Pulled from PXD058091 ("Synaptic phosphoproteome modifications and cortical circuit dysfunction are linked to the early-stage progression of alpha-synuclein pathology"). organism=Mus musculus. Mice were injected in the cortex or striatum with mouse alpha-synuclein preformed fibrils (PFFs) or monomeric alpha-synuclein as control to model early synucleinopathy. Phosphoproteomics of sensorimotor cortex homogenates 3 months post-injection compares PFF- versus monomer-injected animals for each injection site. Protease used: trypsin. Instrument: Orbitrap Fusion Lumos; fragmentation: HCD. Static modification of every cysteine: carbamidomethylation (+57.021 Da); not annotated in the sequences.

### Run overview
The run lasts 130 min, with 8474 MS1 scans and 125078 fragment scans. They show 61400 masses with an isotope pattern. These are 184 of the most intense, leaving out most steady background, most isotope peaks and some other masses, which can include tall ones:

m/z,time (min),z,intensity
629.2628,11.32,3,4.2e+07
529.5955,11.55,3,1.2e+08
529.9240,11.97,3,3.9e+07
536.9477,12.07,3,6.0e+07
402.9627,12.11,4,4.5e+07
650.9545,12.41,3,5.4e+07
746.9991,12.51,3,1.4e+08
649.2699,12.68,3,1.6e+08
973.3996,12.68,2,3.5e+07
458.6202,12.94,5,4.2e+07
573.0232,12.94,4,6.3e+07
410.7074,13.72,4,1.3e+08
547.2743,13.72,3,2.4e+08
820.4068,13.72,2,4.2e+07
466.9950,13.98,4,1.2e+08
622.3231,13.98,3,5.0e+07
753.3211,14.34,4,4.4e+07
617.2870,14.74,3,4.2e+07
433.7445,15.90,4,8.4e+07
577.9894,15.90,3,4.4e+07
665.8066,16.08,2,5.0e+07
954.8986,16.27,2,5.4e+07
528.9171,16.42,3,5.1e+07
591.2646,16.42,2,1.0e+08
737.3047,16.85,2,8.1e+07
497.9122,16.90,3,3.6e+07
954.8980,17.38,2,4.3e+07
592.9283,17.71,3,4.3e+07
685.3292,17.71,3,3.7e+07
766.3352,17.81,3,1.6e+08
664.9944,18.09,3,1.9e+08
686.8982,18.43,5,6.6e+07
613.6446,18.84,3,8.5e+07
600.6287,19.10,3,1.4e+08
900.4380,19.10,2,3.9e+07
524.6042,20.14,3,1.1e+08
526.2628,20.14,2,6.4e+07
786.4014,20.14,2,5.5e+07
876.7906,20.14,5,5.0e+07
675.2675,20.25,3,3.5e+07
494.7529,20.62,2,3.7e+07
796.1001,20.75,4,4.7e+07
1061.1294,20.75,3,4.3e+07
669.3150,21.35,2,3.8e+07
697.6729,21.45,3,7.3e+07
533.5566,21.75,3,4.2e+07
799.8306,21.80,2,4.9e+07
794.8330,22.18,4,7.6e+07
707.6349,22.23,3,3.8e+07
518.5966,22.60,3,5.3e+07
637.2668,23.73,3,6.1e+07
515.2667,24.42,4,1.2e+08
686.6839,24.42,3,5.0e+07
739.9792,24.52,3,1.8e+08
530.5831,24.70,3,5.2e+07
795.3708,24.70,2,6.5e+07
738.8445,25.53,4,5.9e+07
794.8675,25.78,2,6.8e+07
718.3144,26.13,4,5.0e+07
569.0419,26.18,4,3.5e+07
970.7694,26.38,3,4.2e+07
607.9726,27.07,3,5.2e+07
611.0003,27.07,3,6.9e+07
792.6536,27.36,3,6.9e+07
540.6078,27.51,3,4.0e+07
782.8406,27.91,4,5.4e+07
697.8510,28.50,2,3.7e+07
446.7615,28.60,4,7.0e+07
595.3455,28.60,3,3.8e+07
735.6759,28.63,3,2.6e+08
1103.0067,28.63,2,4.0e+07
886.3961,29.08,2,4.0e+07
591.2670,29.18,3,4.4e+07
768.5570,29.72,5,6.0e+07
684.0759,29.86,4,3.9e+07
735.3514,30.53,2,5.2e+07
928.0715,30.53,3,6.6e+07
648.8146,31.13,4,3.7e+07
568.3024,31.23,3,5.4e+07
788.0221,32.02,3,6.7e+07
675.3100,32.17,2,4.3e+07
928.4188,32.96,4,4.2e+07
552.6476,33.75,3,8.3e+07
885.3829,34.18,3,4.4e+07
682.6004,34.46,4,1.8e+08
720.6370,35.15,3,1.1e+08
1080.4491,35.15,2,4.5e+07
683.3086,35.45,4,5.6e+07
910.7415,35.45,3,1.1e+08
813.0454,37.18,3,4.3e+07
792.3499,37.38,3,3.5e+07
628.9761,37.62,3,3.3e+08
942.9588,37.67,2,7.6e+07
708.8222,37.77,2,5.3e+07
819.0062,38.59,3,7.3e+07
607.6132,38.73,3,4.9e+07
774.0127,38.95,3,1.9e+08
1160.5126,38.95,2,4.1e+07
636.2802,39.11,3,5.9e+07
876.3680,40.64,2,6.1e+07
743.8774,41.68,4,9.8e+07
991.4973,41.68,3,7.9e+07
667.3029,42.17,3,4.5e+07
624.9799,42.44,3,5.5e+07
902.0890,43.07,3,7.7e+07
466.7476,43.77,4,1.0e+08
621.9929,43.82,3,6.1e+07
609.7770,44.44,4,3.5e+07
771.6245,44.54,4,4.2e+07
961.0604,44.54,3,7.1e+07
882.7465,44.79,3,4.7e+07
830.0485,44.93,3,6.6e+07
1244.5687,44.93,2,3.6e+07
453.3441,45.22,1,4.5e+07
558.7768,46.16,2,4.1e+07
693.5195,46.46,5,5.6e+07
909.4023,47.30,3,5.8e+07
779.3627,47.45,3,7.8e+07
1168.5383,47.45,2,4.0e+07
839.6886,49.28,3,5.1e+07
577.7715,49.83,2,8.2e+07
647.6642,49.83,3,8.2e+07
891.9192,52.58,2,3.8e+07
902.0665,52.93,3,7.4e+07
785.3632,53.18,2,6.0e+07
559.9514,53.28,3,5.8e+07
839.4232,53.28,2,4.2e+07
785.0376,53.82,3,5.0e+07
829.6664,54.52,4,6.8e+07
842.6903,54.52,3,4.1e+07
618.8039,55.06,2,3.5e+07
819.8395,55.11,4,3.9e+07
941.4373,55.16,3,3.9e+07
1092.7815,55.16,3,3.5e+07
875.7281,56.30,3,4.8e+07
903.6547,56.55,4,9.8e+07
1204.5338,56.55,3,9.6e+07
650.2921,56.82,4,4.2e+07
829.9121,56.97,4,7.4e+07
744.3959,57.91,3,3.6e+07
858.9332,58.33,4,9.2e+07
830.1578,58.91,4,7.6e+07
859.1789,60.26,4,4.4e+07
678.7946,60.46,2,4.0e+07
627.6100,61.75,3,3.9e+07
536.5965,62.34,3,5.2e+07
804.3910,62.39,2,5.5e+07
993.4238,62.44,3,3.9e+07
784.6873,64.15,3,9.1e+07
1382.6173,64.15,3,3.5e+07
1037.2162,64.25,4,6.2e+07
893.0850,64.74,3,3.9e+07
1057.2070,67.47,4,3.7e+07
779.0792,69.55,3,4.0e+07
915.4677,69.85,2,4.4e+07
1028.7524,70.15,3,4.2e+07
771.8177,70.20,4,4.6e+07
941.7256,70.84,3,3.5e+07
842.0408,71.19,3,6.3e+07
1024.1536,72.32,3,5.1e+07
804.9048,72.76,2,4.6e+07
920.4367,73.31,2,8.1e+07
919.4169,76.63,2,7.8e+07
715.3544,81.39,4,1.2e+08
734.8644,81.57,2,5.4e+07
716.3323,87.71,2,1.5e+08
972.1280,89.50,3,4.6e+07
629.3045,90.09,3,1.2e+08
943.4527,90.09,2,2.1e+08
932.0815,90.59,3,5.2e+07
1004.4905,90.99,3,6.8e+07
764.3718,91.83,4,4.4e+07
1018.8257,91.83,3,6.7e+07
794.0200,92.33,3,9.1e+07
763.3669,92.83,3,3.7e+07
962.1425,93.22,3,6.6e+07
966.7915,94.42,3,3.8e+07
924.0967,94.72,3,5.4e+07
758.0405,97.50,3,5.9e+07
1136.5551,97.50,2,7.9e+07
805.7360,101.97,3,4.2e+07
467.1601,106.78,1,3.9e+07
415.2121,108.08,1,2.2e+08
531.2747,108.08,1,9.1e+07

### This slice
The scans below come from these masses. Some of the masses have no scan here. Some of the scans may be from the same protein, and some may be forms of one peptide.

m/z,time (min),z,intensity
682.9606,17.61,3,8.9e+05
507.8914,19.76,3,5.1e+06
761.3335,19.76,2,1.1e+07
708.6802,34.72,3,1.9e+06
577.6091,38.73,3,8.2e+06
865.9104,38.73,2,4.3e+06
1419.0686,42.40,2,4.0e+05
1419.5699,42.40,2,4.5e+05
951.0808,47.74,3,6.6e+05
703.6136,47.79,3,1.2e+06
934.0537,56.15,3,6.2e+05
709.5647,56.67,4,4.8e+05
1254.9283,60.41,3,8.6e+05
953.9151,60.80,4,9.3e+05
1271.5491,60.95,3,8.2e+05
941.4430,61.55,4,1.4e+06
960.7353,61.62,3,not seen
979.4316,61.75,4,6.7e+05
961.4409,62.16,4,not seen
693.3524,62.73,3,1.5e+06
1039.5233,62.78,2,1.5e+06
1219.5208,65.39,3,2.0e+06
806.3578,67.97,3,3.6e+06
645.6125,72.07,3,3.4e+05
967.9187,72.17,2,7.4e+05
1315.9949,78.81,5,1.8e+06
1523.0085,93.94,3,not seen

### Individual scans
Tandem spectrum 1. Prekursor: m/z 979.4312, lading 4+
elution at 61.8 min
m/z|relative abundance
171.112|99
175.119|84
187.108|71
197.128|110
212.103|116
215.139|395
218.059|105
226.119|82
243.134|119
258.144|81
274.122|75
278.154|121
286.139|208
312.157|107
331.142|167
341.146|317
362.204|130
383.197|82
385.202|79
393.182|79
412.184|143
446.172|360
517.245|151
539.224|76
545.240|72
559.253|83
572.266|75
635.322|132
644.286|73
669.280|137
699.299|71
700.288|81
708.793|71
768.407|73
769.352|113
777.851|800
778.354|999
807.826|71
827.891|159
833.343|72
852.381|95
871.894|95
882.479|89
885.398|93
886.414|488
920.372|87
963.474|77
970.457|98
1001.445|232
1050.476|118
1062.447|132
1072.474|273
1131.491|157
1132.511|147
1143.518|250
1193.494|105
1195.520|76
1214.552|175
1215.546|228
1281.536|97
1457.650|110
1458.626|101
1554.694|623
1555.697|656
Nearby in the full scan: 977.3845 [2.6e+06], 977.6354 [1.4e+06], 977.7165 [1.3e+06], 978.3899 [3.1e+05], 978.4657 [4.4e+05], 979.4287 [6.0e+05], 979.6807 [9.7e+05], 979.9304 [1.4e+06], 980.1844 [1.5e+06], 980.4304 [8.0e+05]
Suggested sequence: ELSSGQDVAHS(+79.97)PQESALCGLDVPGGEAAADGGHCLSQK
Probability correct: 65%
Not ruled out: ELS(+79.97)SGQDVAHSPQESALCGLDVPGGEAAADGGHCLSQK (10%); ELSS(+79.97)GQDVAHSPQESALCGLDVPGGEAAADGGHCLSQK (5%); ELSSGQDVAHSPQES(+79.97)ALCGLDVPGGEAAADGGHCLSQK (5%)
Assignments, taking the likeliest candidate: 362.204 is y3, 635.322 is y5, 886.414 is y8, 1001.445 is y9, 1072.474 is y10, 1143.518 is y11, 572.266 is y11^2, 1214.552 is y12, 1457.650 is y15, 1554.694 is y16, 777.851 is y16^2, 243.134 is b2, 708.793 is b13^2, 1131.491 is b21^2, 258.144 is y2-NH3, 769.352 is y16-NH3^2, 312.157 is b3-H2O, 699.299 is b7-H2O, 700.288 is b7-NH3, 807.826 is b15-H2O^2, 215.139 is a2, 171.112 is internal VA, 197.128 is internal VP, 212.103 is internal PGG, 218.059 is internal CG, 226.119 is internal PQ, 274.122 is internal LC, 286.139 is internal DVA, 331.142 is internal LCG, 341.146 is internal PGGE, 412.184 is internal PGGEA, 446.172 is internal CGLD, 778.354 is y16^2 iso1, 1215.546 is y12 iso1, 1555.697 is y16 iso1

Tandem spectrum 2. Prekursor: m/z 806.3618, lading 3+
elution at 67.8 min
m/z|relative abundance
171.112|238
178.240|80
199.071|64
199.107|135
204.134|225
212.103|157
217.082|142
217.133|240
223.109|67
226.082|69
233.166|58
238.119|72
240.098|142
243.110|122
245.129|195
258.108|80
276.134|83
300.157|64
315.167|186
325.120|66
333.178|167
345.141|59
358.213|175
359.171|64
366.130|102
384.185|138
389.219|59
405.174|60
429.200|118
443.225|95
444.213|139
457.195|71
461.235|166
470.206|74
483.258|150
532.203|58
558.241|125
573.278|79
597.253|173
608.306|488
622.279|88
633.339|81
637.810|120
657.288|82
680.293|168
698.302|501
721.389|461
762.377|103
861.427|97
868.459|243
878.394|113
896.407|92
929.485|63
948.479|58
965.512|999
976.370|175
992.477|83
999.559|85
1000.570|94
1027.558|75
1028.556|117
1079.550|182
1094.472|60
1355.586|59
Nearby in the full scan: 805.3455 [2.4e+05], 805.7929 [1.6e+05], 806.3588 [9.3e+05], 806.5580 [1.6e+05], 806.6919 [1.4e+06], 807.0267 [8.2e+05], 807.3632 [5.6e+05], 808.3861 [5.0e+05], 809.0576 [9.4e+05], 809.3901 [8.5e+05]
Suggested sequence: TPTEEGT(+79.97)PTSEQNPFLFQEGK
Probability correct: 80%
Not ruled out: TPTEEGTPTS(+79.97)EQNPFLFQEGK (5%)
Assignments, taking the likeliest candidate: 204.134 is y2, 333.178 is y3, 461.235 is y4, 608.306 is y5, 721.389 is y6, 868.459 is y7, 965.512 is y8, 483.258 is y8^2, 1079.550 is y9, 199.107 is b2, 300.157 is b3, 429.200 is b4, 558.241 is b5, 315.167 is y3-H2O, 443.225 is y4-H2O, 444.213 is y4-NH3, 948.479 is y8-NH3, 597.253 is b6-H2O, 698.302 is b7-H3PO4, 896.407 is b9-H3PO4, 976.370 is b9-H2O, 171.112 is a2, 199.071 is internal SE-H2O, 212.103 is internal NP, 217.082 is internal SE, 217.133 is internal PF-CO, 240.098 is internal EQ-H2O, 243.110 is internal QN, 245.129 is internal PF, 258.108 is internal EQ, 276.134 is internal FQ, 345.141 is internal SEQ, 358.213 is internal PFL, 359.171 is internal NPF, 389.219 is internal LFQ, 457.195 is internal PTEE, 633.339 is internal PFLFQ, 657.288 is internal PTSEQN

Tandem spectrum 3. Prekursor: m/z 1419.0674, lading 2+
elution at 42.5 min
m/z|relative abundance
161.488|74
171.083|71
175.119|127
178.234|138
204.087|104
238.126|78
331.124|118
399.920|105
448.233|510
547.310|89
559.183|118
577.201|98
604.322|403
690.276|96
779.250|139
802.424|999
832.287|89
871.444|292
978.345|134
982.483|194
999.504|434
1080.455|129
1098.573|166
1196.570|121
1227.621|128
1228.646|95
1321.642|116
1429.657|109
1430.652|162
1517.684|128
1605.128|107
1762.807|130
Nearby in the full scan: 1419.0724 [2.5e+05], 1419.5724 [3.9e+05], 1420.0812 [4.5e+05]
Suggested sequence: MGSDGESDQASGTSSDEVQS(+79.97)PTGVCLR
Probability correct: 99%
Assignments: 175.119 is y1, 448.233 is y3, 547.310 is y4, 604.322 is y5, 802.424 is y7, 577.201 is b6, 779.250 is b8, 978.345 is b10, 871.444 is y8-H3PO4, 999.504 is y9-H3PO4, 1080.455 is y9-NH3, 1098.573 is y10-H3PO4, 1227.621 is y11-H3PO4, 1429.657 is y13-H3PO4, 559.183 is b6-H2O, 331.124 is internal SDQ, 1430.652 is y13-H3PO4 iso1

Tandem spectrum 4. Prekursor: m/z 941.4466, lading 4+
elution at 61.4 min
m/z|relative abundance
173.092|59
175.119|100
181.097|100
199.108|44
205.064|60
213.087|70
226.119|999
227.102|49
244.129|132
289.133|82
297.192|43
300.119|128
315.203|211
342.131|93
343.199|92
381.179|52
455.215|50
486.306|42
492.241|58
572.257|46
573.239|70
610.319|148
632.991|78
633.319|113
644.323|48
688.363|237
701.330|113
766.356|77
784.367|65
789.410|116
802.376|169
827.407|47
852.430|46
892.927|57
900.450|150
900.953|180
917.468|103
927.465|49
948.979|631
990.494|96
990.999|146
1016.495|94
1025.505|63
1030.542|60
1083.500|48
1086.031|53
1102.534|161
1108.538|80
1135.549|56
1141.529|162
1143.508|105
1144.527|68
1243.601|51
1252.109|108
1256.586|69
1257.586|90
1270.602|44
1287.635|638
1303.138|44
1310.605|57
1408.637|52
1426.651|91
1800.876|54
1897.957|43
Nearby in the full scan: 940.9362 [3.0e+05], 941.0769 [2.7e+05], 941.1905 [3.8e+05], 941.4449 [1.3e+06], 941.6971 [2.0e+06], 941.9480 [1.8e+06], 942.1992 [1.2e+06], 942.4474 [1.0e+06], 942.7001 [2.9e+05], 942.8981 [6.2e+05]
Suggested sequence: ATAVPDSLCKTPEDIST(+79.97)PPEGTKPCLQTPVTSER
Probability correct: 45%
Not ruled out: ATAVPDS(+79.97)LCKTPEDISTPPEGTKPCLQTPVTSER (20%); ATAVPDSLCKT(+79.97)PEDISTPPEGTKPCLQTPVTSER (15%)
Assignments, taking the likeliest candidate: 175.119 is y1, 492.241 is y4, 688.363 is y6, 789.410 is y7, 917.468 is y8, 1287.635 is y11, 644.323 is y11^2, 900.450 is y16^2, 948.979 is y17^2, 632.991 is y17^3, 173.092 is b2, 244.129 is b3, 343.199 is b4, 1270.602 is y11-NH3, 990.494 is y18-H3PO4^2, 226.119 is b3-H2O, 1025.505 is b10-H2O, 315.203 is a4, 181.097 is internal TP-H2O, 199.108 is internal TP, 213.087 is internal PD, 227.102 is internal PE, 289.133 is internal CK, 300.119 is internal PDS, 342.131 is internal PED, 381.179 is internal PPEG, 455.215 is internal PEDI, 610.319 is internal PPEGTK, 701.330 is internal PDSLCK, 633.319 is y17^3 iso1, 900.953 is y16^2 iso1, 990.999 is y18-H3PO4^2 iso1

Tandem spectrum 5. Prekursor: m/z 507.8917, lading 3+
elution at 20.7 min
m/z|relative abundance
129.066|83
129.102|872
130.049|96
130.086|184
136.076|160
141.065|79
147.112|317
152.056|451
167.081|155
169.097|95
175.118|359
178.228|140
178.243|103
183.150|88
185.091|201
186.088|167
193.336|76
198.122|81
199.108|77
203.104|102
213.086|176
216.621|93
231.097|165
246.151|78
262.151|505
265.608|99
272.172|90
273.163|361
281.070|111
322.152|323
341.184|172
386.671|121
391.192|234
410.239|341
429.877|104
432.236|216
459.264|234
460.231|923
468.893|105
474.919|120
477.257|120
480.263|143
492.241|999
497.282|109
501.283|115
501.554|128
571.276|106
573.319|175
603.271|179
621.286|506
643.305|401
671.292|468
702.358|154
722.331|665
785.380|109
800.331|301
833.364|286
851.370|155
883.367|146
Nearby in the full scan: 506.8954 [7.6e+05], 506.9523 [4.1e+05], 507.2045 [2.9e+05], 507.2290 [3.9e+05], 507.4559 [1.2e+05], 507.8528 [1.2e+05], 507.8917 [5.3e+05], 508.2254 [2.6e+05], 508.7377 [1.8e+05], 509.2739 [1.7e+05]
Suggested sequence: ARS(+79.97)YIETETESR
Probability correct: 99%
Assignments: 175.118 is y1, 262.151 is y2, 391.192 is y3, 492.241 is y4, 621.286 is y5, 722.331 is y6, 851.370 is y7, 671.292 is b5, 800.331 is b6, 603.271 is y5-H2O, 833.364 is y7-H2O, 460.231 is b4-H3PO4, 573.319 is b5-H3PO4, 702.358 is b6-H3PO4, 883.367 is b7-H2O, 203.104 is internal ET-CO, 213.086 is internal ET-H2O, 231.097 is internal ET, 136.076 is imm. Y

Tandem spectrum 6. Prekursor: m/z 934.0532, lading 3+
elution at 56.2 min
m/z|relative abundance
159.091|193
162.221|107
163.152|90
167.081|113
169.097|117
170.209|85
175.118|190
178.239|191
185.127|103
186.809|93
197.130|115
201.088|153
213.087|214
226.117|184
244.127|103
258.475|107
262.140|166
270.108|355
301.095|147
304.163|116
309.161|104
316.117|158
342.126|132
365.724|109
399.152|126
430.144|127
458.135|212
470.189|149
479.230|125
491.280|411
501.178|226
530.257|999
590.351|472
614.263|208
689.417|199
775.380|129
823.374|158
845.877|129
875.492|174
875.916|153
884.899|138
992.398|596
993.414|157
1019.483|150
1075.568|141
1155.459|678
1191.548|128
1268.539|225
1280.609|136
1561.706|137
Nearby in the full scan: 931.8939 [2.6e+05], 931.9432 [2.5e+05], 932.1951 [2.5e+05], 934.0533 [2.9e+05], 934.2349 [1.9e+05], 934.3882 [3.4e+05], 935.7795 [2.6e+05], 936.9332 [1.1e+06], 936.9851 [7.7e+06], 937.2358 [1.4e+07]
Suggested sequence: GPDEAIEDGEEGS(+79.97)EDDAEWVVTKDK
Probability correct: 90%
Assignments: 262.140 is y2, 491.280 is y4, 590.351 is y5, 689.417 is y6, 875.492 is y7, 1075.568 is y9, 270.108 is b3, 399.152 is b4, 470.189 is b5, 244.127 is y2-H2O, 159.091 is imm. W

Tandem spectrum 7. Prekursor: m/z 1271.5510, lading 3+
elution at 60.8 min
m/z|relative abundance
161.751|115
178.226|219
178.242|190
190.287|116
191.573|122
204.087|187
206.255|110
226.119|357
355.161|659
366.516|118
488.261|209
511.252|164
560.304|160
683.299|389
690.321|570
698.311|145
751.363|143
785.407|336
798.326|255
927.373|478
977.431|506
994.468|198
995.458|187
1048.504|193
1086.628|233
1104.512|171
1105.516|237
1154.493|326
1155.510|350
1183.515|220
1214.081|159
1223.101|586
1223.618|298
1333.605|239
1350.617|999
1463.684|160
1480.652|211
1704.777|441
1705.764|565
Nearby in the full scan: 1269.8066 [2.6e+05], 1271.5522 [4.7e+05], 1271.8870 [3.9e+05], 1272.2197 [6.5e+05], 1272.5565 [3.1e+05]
Suggested sequence: RYVS(+79.97)SDGTEKEEVTMQGMPQEPVNIEDGDNYSK
Probability correct: 65%
Not ruled out: RYVSS(+79.97)DGTEKEEVTMQGMPQEPVNIEDGDNYSK (25%)
Assignments, taking the likeliest candidate: 511.252 is y4, 683.299 is y6, 798.326 is y7, 927.373 is y8, 1154.493 is y10, 1350.617 is y12, 1704.777 is y15, 1333.605 is y12-NH3, 488.261 is b4-H3PO4, 690.321 is b6-H3PO4, 977.431 is b9-H3PO4, 1105.516 is b10-H3PO4, 226.119 is internal PQ, 355.161 is internal PQE

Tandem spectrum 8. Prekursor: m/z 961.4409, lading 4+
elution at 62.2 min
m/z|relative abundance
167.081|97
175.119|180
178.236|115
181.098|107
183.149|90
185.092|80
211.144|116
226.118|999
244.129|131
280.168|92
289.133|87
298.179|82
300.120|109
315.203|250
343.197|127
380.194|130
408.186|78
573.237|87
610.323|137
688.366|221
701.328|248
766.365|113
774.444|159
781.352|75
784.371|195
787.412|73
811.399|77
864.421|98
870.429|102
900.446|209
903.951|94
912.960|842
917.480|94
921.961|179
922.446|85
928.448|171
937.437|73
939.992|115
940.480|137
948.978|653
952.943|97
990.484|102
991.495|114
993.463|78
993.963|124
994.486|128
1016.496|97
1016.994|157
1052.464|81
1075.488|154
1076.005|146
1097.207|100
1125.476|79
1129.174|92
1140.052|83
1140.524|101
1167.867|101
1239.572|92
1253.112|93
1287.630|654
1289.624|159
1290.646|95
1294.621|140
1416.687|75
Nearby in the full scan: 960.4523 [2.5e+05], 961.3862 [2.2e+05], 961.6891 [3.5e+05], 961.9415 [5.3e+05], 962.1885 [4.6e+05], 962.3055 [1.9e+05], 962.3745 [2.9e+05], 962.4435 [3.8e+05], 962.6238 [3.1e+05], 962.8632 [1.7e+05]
Suggested sequence: ATAVPDSLCKT(+79.97)PEDIST(+79.97)PPEGTKPCLQTPVTSER
Probability correct: 35%
Not ruled out: ATAVPDS(+79.97)LCKTPEDIST(+79.97)PPEGTKPCLQTPVTSER (15%); ATAVPDS(+79.97)LCKT(+79.97)PEDISTPPEGTKPCLQTPVTSER (15%); ATAVPDSLCKT(+79.97)PEDIS(+79.97)TPPEGTKPCLQTPVTSER (10%)
Assignments, taking the likeliest candidate: 175.119 is y1, 688.366 is y6, 917.480 is y8, 1287.630 is y11, 787.412 is y14^2, 900.446 is y16^2, 948.978 is y17^2, 244.129 is b3, 343.197 is b4, 1052.464 is b28^3, 940.480 is y17-NH3^2, 990.484 is y18-H3PO4^2, 226.118 is b3-H2O, 315.203 is a4, 300.120 is internal PDS, 573.237 is internal PDSLC, 610.323 is internal PPEGTK, 701.328 is internal PDSLCK

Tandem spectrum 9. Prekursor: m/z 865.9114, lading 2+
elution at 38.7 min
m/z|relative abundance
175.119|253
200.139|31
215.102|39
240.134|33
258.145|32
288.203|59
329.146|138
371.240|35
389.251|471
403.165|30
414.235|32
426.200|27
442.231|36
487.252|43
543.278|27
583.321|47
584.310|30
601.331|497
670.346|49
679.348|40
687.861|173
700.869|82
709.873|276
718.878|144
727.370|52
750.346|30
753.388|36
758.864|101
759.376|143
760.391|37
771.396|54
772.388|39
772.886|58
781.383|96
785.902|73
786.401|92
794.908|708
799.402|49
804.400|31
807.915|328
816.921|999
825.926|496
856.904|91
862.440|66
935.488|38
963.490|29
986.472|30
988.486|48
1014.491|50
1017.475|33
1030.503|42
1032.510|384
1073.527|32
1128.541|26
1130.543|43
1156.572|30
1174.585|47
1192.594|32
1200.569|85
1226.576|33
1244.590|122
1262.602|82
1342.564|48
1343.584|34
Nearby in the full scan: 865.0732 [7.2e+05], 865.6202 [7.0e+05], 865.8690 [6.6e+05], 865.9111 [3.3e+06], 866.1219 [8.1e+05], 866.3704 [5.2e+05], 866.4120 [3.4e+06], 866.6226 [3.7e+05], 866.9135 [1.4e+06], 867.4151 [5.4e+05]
Suggested sequence: VDNLTYRTS(+79.97)PDTLR
Probability correct: 99%
Assignments: 175.119 is y1, 288.203 is y2, 389.251 is y3, 601.331 is y5, 758.864 is y12^2, 215.102 is b2, 329.146 is b3, 442.231 is b4, 543.278 is b5, 862.440 is b7, 963.490 is b8, 1342.564 is b11, 371.240 is y3-H2O, 487.252 is y4-NH3, 583.321 is y5-H2O, 584.310 is y5-NH3, 670.346 is y6-H3PO4, 771.396 is y7-H3PO4, 709.873 is y12-H3PO4^2, 750.346 is y12-NH3^2, 1032.510 is b9-H3PO4, 1244.590 is b11-H3PO4, 414.235 is a4, 816.921 is parent-H3PO4^2, 856.904 is parent-H2O^2

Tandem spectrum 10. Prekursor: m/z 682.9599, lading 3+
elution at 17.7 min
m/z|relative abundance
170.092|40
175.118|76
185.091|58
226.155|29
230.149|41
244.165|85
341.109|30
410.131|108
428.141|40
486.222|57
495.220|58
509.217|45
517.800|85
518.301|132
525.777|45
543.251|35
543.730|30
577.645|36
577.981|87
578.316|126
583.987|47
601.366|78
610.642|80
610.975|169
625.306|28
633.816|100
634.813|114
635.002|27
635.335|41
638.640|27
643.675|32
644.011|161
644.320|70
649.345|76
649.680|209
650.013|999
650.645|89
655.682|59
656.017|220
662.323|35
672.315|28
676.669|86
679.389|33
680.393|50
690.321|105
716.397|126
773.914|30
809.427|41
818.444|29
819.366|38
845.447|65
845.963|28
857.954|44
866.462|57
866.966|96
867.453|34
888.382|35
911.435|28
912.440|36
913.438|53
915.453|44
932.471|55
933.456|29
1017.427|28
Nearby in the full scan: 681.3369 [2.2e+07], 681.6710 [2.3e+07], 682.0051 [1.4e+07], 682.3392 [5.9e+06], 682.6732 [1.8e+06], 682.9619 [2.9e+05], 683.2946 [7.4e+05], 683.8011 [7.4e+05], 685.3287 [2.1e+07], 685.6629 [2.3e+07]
Suggested sequence: ERAEGFES(+79.97)ESEDGATKPK
Probability correct: 98%
Assignments: 244.165 is y2, 601.366 is y6, 716.397 is y7, 845.447 is y8, 932.471 is y9, 486.222 is b4, 543.251 is b5, 690.321 is b6, 819.366 is b7, 226.155 is y2-H2O, 915.453 is y9-NH3, 170.092 is b3-H2O^2, 672.315 is b6-H2O, 888.382 is b8-H3PO4, 1017.427 is b9-H3PO4, 509.217 is b9-H3PO4^2, 662.323 is a6

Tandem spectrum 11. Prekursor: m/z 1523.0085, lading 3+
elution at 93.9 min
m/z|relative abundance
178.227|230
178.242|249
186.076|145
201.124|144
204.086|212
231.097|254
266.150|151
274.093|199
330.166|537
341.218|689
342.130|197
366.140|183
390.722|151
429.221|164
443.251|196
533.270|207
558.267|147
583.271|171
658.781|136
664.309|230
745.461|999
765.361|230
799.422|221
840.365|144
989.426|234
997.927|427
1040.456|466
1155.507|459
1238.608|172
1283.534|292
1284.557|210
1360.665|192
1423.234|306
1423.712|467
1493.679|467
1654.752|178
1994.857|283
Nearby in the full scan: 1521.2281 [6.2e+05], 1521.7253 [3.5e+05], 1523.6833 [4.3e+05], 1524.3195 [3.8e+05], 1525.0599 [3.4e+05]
Suggested sequence: EIAS(+79.97)PSS(+79.97)PVKVEVTITDQALESMPEDCPIQDSSTTMQTER
Probability correct: 25%
Not ruled out: EIAS(+79.97)PS(+79.97)SPVKVEVTITDQALESMPEDCPIQDSSTTMQTER (5%); EIAS(+79.97)PSSPVKVEVTITDQALES(+79.97)MPEDCPIQDSSTTMQTER (5%)
Assignments, taking the likeliest candidate: 533.270 is y4, 664.309 is y5, 765.361 is y6, 1040.456 is y9, 1155.507 is y10, 1283.534 is y11, 1493.679 is y13, 1994.857 is y17, 997.927 is y17^2, 989.426 is y17-NH3^2, 330.166 is internal EVT, 342.130 is internal PED, 443.251 is internal EVTI

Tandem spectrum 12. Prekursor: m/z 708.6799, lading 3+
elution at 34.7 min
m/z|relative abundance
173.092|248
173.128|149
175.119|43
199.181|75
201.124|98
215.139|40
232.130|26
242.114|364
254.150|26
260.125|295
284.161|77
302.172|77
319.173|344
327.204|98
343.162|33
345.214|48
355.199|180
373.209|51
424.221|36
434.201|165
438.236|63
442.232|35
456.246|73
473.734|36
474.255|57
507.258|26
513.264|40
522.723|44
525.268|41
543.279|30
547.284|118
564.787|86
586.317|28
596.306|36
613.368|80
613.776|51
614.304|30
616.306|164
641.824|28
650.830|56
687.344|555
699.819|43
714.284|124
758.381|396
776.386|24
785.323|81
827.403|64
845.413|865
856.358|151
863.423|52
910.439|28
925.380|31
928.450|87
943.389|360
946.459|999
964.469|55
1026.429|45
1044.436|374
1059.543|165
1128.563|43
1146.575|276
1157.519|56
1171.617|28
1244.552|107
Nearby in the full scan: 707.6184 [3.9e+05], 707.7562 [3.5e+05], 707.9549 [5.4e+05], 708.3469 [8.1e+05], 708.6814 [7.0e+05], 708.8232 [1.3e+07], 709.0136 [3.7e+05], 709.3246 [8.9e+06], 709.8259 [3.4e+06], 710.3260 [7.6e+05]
Suggested sequence: no confident match

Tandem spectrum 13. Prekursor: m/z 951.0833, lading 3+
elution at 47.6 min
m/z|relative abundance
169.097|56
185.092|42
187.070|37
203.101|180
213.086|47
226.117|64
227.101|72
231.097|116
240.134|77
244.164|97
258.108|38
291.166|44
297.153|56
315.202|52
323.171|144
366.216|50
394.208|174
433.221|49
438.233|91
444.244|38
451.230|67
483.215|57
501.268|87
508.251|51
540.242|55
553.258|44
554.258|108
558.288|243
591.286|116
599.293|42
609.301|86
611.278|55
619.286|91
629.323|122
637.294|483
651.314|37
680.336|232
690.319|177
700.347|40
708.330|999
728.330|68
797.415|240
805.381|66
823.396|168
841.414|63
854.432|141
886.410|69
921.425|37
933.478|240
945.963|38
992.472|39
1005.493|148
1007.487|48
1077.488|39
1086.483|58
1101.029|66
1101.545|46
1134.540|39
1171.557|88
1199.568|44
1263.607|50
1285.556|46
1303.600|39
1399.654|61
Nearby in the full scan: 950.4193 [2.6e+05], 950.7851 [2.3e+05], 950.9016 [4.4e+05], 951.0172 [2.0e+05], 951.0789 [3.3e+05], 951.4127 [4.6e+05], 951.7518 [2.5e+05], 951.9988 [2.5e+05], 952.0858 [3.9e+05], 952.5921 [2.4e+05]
Suggested sequence: TEGDSPAAALS(+79.97)PQM(+15.99)HQEPVQQDFSGK
Probability correct: 50%
Not ruled out: TEGDS(+79.97)PAAALSPQM(+15.99)HQEPVQQDFSGK (35%)
Assignments, taking the likeliest candidate: 291.166 is y3, 438.233 is y4, 553.258 is y5, 1005.493 is y9, 1134.540 is y10, 1399.654 is y12, 886.410 is y15^2, 231.097 is b2, 213.086 is b2-H2O, 203.101 is a2

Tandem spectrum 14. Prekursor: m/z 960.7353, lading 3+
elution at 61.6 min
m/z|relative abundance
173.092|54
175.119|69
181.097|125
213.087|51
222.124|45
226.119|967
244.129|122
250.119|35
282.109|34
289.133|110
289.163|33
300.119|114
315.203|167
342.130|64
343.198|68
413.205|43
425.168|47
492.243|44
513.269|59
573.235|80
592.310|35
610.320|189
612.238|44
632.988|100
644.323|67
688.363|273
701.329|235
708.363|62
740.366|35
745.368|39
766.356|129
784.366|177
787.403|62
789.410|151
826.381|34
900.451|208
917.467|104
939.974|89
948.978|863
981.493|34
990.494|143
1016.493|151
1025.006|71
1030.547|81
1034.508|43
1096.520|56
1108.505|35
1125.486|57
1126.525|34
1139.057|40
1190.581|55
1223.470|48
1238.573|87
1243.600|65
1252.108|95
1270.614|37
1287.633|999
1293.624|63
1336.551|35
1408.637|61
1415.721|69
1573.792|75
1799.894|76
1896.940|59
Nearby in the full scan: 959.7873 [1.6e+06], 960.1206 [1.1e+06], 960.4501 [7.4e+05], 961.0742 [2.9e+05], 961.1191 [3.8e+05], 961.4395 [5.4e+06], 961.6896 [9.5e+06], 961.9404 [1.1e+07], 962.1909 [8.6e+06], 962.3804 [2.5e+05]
Suggested sequence: T(+79.97)PEDIS(+79.97)T(+79.97)PPEGTKPCLQTPVTSER
Probability correct: 95%
Assignments: 175.119 is y1, 492.243 is y4, 688.363 is y6, 789.410 is y7, 917.467 is y8, 1030.547 is y9, 1190.581 is y10, 1287.633 is y11, 644.323 is y11^2, 1415.721 is y12, 708.363 is y12^2, 1573.792 is y14, 787.403 is y14^2, 1799.894 is y16, 900.451 is y16^2, 1896.940 is y17, 948.978 is y17^2, 1270.614 is y11-NH3, 939.974 is y17-H2O^2, 990.494 is y18-H3PO4^2, 181.097 is b2-H3PO4, 425.168 is b4-H3PO4, 342.130 is internal PED, 343.198 is internal LQT, 513.269 is internal PEGTK, 610.320 is internal PPEGTK

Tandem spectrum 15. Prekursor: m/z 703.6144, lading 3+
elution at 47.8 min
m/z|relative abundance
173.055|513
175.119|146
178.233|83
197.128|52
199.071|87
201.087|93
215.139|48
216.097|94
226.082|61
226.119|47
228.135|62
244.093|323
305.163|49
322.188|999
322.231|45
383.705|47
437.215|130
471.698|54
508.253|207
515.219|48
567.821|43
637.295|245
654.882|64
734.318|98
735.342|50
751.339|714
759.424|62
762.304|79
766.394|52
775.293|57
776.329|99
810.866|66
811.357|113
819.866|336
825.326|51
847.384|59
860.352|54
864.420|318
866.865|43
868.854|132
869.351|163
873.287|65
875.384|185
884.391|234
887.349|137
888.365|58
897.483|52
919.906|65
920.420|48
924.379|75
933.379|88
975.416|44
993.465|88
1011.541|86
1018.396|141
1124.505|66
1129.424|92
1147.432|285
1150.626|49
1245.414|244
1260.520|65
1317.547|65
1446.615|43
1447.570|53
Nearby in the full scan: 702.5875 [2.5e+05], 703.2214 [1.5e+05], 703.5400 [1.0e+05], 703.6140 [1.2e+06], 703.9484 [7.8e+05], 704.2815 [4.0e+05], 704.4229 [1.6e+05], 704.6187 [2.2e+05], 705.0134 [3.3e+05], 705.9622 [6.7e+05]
Suggested sequence: DGAESSRDS(+79.97)MEINEADFR
Probability correct: 55%
Not ruled out: DGAESS(+79.97)RDSMEINEADFR (40%); DGAES(+79.97)SRDSMEINEADFR (5%)
Assignments, taking the likeliest candidate: 175.119 is y1, 322.188 is y2, 437.215 is y3, 508.253 is y4, 637.295 is y5, 751.339 is y6, 864.420 is y7, 993.465 is y8, 1124.505 is y9, 868.854 is y14^2, 933.379 is y15^2, 173.055 is b2, 244.093 is b3, 1245.414 is b11, 305.163 is y2-NH3, 734.318 is y6-NH3, 819.866 is y14-H3PO4^2, 884.391 is y15-H3PO4^2, 924.379 is y15-H2O^2, 919.906 is y16-H3PO4^2, 226.082 is b3-H2O, 887.349 is b9-H3PO4, 1018.396 is b10-H3PO4, 1147.432 is b11-H3PO4, 1260.520 is b12-H3PO4, 216.097 is a3, 201.087 is internal AE, 228.135 is internal IN, 869.351 is y14^2 iso1

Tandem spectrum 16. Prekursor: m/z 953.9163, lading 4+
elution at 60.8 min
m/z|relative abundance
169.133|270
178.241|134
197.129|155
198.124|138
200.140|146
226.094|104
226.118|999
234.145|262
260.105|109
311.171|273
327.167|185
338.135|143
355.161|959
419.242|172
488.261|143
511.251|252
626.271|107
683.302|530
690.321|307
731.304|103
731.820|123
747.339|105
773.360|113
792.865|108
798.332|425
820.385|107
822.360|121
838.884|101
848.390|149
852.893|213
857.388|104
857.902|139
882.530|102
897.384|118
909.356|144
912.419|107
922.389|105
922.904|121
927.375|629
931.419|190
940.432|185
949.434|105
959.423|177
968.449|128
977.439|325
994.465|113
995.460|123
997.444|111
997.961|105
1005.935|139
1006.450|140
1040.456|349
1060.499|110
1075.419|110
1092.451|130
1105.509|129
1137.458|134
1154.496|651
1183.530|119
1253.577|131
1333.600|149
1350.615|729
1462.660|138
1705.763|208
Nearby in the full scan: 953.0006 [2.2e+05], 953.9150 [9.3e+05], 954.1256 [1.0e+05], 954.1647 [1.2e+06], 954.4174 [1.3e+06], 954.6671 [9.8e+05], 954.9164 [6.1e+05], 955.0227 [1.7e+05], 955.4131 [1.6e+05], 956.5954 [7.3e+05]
Suggested sequence: RYVS(+79.97)SDGTEKEEVTMQGMPQEPVNIEDGDNYSK
Probability correct: 70%
Not ruled out: RYVSS(+79.97)DGTEKEEVTMQGMPQEPVNIEDGDNYSK (25%)
Assignments, taking the likeliest candidate: 234.145 is y2, 511.251 is y4, 626.271 is y5, 683.302 is y6, 798.332 is y7, 927.375 is y8, 1040.456 is y9, 1154.496 is y10, 1253.577 is y11, 1350.615 is y12, 852.893 is y15^2, 419.242 is b3, 1075.419 is b9, 731.304 is b12^2, 909.356 is y8-H2O, 1137.458 is y10-NH3, 1333.600 is y12-NH3, 731.820 is y13-NH3^2, 488.261 is b4-H3PO4, 690.321 is b6-H3PO4, 747.339 is b7-H3PO4, 848.390 is b8-H3PO4, 977.439 is b9-H3PO4, 1105.509 is b10-H3PO4, 1462.660 is b13-H3PO4, 822.360 is b14-H2O^2, 940.432 is b17-H3PO4^2, 1005.935 is b18-H3PO4^2, 169.133 is internal PV-CO, 197.129 is internal PV, 198.124 is internal PQ-CO, 226.118 is internal PQ, 260.105 is internal MQ, 311.171 is internal PVN, 355.161 is internal PQE

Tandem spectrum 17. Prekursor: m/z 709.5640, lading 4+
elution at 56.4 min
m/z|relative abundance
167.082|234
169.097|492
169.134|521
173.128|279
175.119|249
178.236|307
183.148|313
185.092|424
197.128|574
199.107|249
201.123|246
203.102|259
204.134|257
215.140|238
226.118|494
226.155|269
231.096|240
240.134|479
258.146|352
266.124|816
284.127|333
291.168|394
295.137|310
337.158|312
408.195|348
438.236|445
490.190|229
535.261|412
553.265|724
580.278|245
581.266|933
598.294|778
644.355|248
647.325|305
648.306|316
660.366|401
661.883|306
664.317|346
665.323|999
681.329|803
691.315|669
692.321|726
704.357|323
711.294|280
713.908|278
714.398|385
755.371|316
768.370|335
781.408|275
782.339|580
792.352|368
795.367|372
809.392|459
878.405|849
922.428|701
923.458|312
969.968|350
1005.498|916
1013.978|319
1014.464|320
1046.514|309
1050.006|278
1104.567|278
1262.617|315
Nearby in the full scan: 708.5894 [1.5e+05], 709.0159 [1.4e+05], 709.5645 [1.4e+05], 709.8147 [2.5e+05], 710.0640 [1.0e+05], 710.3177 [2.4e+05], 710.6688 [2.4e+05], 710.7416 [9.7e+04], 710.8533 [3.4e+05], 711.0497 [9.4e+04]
Suggested sequence: TEGDS(+79.97)PAAALSPQMHQEPVQQDFSGK
Probability correct: 80%
Not ruled out: TEGDSPAAALS(+79.97)PQMHQEPVQQDFSGK (10%)
Assignments, taking the likeliest candidate: 204.134 is y2, 291.168 is y3, 438.236 is y4, 553.265 is y5, 681.329 is y6, 809.392 is y7, 1005.498 is y9, 1262.617 is y11, 878.405 is y15^2, 1013.978 is y18^2, 231.096 is b2, 535.261 is y5-H2O, 792.352 is y7-NH3, 969.968 is y17-NH3^2, 711.294 is b8-H3PO4, 782.339 is b9-H3PO4, 203.102 is a2, 240.134 is internal PAA

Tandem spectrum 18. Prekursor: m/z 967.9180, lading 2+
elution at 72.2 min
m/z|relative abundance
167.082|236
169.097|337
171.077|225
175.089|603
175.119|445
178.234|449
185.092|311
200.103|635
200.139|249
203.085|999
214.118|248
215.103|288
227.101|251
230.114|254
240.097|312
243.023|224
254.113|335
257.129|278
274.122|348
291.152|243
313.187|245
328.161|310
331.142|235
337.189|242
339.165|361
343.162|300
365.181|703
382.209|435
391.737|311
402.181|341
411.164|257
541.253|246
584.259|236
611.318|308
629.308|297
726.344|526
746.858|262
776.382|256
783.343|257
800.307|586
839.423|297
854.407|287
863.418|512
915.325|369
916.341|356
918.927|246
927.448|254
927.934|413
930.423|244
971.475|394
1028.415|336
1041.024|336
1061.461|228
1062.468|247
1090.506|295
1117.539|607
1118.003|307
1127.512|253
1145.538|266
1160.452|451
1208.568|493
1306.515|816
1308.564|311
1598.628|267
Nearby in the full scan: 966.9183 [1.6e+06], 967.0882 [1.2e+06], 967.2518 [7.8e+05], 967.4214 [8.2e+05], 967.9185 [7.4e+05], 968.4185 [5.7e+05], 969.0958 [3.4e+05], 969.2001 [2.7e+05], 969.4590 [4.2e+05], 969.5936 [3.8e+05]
Suggested sequence: AMAQQVFMLDTQCS(+79.97)PK
Probability correct: 99%
Assignments: 411.164 is y3, 800.307 is y6, 915.325 is y7, 1028.415 is y8, 1306.515 is y10, 203.085 is b2, 274.122 is b3, 402.181 is b4, 629.308 is b6, 776.382 is b7, 313.187 is y3-H3PO4, 930.423 is y8-H3PO4, 1061.461 is y9-H3PO4, 175.089 is a2, 918.927 is parent-H3PO4^2, 328.161 is internal AQQ, 331.142 is internal MAQ, 1062.468 is y9-H3PO4 iso1

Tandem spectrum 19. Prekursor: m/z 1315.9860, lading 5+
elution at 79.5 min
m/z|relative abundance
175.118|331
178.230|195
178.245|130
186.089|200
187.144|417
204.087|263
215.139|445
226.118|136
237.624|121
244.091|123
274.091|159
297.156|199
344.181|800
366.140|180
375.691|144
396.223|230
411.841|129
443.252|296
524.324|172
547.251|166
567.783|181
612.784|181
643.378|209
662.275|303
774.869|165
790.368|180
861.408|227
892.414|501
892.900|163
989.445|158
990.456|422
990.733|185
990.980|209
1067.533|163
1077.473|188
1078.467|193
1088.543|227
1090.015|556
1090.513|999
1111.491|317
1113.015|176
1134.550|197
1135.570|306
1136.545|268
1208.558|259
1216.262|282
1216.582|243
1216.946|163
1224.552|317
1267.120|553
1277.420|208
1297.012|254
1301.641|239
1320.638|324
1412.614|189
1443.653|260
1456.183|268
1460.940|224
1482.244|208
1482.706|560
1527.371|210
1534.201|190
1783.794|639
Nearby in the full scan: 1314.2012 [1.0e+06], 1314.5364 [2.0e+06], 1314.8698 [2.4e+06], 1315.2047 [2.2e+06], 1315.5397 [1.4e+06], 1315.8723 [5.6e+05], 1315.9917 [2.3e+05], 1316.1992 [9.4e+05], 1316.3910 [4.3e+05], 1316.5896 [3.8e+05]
Suggested sequence: no peptide assigned

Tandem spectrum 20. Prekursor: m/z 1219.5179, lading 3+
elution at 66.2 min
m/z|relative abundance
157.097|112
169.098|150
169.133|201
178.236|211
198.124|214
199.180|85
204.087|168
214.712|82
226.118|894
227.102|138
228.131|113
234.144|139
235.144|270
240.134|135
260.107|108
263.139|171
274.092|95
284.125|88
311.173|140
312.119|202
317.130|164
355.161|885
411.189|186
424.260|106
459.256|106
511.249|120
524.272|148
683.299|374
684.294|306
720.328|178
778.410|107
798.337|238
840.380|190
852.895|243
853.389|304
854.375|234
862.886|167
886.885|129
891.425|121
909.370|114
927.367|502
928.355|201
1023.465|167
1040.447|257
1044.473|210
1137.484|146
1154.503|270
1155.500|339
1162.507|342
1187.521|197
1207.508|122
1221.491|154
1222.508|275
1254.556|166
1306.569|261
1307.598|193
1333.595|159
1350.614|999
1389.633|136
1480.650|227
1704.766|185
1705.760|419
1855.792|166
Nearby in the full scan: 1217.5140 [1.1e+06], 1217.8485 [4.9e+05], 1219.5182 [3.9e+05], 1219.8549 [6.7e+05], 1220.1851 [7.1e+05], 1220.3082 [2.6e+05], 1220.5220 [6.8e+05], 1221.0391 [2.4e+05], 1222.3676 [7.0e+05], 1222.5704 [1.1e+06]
Suggested sequence: YVSS(+79.97)DGTEKEEVTMQGMPQEPVNIEDGDNYSK
Probability correct: 40%
Not ruled out: YVS(+79.97)SDGTEKEEVTMQGMPQEPVNIEDGDNYSK (30%); YVSSDGT(+79.97)EKEEVTMQGMPQEPVNIEDGDNYSK (20%)
Assignments, taking the likeliest candidate: 234.144 is y2, 511.249 is y4, 683.299 is y6, 927.367 is y8, 1040.447 is y9, 1154.503 is y10, 1350.614 is y12, 1704.766 is y15, 852.895 is y15^2, 263.139 is b2, 1333.595 is y12-NH3, 1207.508 is b11-H3PO4, 1306.569 is b12-H3PO4, 235.144 is a2, 311.173 is internal PVN, 317.130 is internal MQG, 355.161 is internal PQE, 853.389 is y15^2 iso1, 1155.500 is y10 iso1

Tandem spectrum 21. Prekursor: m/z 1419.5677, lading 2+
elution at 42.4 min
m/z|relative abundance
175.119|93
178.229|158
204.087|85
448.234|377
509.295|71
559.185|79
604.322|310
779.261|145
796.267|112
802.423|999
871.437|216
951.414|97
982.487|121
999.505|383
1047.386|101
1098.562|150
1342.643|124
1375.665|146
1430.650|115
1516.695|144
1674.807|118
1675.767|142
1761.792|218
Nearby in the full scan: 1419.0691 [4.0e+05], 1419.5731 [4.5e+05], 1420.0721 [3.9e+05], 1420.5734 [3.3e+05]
Suggested sequence: MGSDGESDQASGTSSDEVQS(+79.97)PTGVCLR via the M+1 peak
Probability correct: 90%
Assignments: 175.119 is y1, 448.234 is y3, 604.322 is y5, 802.423 is y7, 871.437 is y8-H3PO4, 951.414 is y8-H2O, 999.505 is y9-H3PO4, 1098.562 is y10-H3PO4, 1342.643 is y12-H3PO4, 1516.695 is y14-H3PO4, 1761.792 is y17-H3PO4, 559.185 is b6-H2O

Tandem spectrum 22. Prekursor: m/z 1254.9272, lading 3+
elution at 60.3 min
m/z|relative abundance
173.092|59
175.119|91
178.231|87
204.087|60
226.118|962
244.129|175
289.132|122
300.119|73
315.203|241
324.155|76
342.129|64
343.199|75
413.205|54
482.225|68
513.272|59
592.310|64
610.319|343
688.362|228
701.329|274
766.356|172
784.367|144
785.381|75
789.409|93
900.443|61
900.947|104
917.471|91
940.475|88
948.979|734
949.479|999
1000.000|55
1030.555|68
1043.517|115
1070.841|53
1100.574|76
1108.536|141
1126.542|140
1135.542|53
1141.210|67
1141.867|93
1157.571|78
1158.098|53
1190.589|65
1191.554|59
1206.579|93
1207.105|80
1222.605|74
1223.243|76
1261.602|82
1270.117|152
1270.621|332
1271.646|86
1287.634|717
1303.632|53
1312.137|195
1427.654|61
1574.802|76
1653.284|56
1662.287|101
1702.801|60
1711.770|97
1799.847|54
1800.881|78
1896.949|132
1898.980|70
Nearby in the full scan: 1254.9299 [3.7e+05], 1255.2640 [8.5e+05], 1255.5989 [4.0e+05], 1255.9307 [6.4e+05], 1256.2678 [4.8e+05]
Relative to scan 14, the neutral mass is about 882.58 Da heavier. Shared peaks include that scan's y7, y8, y9, y10, y11, y16^2, y17 and y17^2.
Suggested sequence: ATAVPDSLCKT(+79.97)PEDISTPPEGTKPCLQTPVTSER
Probability correct: 80%
Not ruled out: ATAVPDS(+79.97)LCKTPEDISTPPEGTKPCLQTPVTSER (10%)
Assignments, taking the likeliest candidate: 175.119 is y1, 688.362 is y6, 789.409 is y7, 917.471 is y8, 1030.555 is y9, 1190.589 is y10, 1287.634 is y11, 900.443 is y16^2, 1896.949 is y17, 948.979 is y17^2, 1270.117 is y23^2, 173.092 is b2, 244.129 is b3, 343.199 is b4, 1043.517 is b10, 1270.621 is y11-NH3, 940.475 is y17-NH3^2, 1261.602 is y23-NH3^2, 226.118 is b3-H2O, 315.203 is a4, 289.132 is internal CK, 300.119 is internal PDS, 324.155 is internal PPE, 342.129 is internal PED, 413.205 is internal PDSL, 482.225 is internal PPEGT, 610.319 is internal PPEGTK, 701.329 is internal PDSLCK, 900.947 is y16^2 iso1, 949.479 is y17^2 iso1

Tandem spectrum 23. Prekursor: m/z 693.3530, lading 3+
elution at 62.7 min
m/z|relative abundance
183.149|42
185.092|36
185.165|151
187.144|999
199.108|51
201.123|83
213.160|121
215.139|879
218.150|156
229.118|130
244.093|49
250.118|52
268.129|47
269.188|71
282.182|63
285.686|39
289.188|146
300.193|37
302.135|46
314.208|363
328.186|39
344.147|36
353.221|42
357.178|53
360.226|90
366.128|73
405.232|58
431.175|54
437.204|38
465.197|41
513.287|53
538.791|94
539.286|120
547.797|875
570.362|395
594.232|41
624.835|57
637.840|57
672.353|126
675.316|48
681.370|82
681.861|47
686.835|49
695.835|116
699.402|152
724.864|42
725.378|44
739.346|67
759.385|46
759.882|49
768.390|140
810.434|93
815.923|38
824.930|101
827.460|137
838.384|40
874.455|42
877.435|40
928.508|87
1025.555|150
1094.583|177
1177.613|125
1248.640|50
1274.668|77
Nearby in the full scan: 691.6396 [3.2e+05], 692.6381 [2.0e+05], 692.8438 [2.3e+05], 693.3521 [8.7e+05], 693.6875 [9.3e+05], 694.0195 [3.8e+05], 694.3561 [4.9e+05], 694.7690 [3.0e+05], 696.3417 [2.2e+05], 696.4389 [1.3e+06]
Suggested sequence: TLVLSSSPTS(+79.97)PTQEPLAAAK
Probability correct: 98%
Assignments: 218.150 is y2, 289.188 is y3, 360.226 is y4, 570.362 is y6, 285.686 is y6^2, 699.402 is y7, 827.460 is y8, 928.508 is y9, 1025.555 is y10, 513.287 is y10^2, 695.835 is y13^2, 739.346 is y14^2, 215.139 is b2, 314.208 is b3, 201.123 is y2-NH3, 810.434 is y8-NH3, 405.232 is y8-H2O^2, 1094.583 is y11-H3PO4, 547.797 is y11-H3PO4^2, 686.835 is y13-H2O^2, 187.144 is a2, 185.092 is internal SP, 185.165 is internal LV-CO, 199.108 is internal PT, 213.160 is internal LV, 282.182 is internal PLA, 300.193 is internal VLS, 353.221 is internal PLAA

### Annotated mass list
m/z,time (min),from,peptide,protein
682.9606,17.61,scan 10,ERAEGFES(+79.97)ESEDGATKPK,Ank2
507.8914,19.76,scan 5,ARS(+79.97)YIETETESR,Ank2
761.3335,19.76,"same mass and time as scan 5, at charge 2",ARS(+79.97)YIETETESR,Ank2
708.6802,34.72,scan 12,unknown,-
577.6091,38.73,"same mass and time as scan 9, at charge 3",VDNLTYRTS(+79.97)PDTLR,Srsf2
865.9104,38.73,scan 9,VDNLTYRTS(+79.97)PDTLR,Srsf2
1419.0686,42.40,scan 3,MGSDGESDQASGTSSDEVQS(+79.97)PTGVCLR,Cdk17
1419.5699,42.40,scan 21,MGSDGESDQASGTSSDEVQS(+79.97)PTGVCLR via the M+1 peak,Cdk17
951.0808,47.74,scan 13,TEGDSPAAALS(+79.97)PQM(+15.99)HQEPVQQDFSGK (site uncertain),Ank2
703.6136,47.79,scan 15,DGAESSRDS(+79.97)MEINEADFR (site uncertain),Arfgef3
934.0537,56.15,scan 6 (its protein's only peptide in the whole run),GPDEAIEDGEEGS(+79.97)EDDAEWVVTKDK,Ehd2 (rests on one peptide)
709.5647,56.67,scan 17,TEGDS(+79.97)PAAALSPQMHQEPVQQDFSGK (site uncertain),Ank2
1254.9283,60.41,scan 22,ATAVPDSLCKT(+79.97)PEDISTPPEGTKPCLQTPVTSER (site uncertain),Ank2
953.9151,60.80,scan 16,RYVS(+79.97)SDGTEKEEVTMQGMPQEPVNIEDGDNYSK (site uncertain),Ank2
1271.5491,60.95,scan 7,RYVS(+79.97)SDGTEKEEVTMQGMPQEPVNIEDGDNYSK (site uncertain),Ank2
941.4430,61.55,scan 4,ATAVPDSLCKTPEDIST(+79.97)PPEGTKPCLQTPVTSER (site uncertain),Ank2
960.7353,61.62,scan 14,T(+79.97)PEDIS(+79.97)T(+79.97)PPEGTKPCLQTPVTSER,Ank2
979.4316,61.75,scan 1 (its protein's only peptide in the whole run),ELSSGQDVAHS(+79.97)PQESALCGLDVPGGEAAADGGHCLSQK (site uncertain),Mettl16 (rests on one peptide)
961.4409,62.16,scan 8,ATAVPDSLCKT(+79.97)PEDIST(+79.97)PPEGTKPCLQTPVTSER (only a guess),"Ank2, if the peptide is right"
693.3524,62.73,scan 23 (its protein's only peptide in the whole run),TLVLSSSPTS(+79.97)PTQEPLAAAK,Rab3ip (rests on one peptide)
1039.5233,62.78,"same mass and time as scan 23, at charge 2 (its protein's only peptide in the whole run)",TLVLSSSPTS(+79.97)PTQEPLAAAK,Rab3ip (rests on one peptide)
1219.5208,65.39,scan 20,YVSS(+79.97)DGTEKEEVTMQGMPQEPVNIEDGDNYSK (site uncertain),Ank2
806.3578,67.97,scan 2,TPTEEGT(+79.97)PTSEQNPFLFQEGK (site uncertain),Ank2
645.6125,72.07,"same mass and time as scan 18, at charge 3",AMAQQVFMLDTQCS(+79.97)PK,Arfgef3
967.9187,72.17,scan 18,AMAQQVFMLDTQCS(+79.97)PK,Arfgef3
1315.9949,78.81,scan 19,unknown,-
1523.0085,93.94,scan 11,EIAS(+79.97)PSS(+79.97)PVKVEVTITDQALESMPEDCPIQDSSTTMQTER (only a guess),"Ank2, if the peptide is right"

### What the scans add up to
- Scans 2, 4, 5, 7, 10, 13, 14, 16, 17, 20 and 22: 8 peptides of Ankyrin-2 (Ank2, Q8C8R3). These scans cover residues 3044-3064, 3360-3389, 3682-3707, 3729-3762 and 3847-3879 of its 3898 residues. Scans 8 and 11 may belong here too.
- Scans 15 and 18: 2 peptides of Brefeldin A-inhibited guanine nucleotide-exchange protein 3 (Arfgef3, Q3UGY8). These scans cover residues 463-480 and 1658-1673 of its 2170 residues.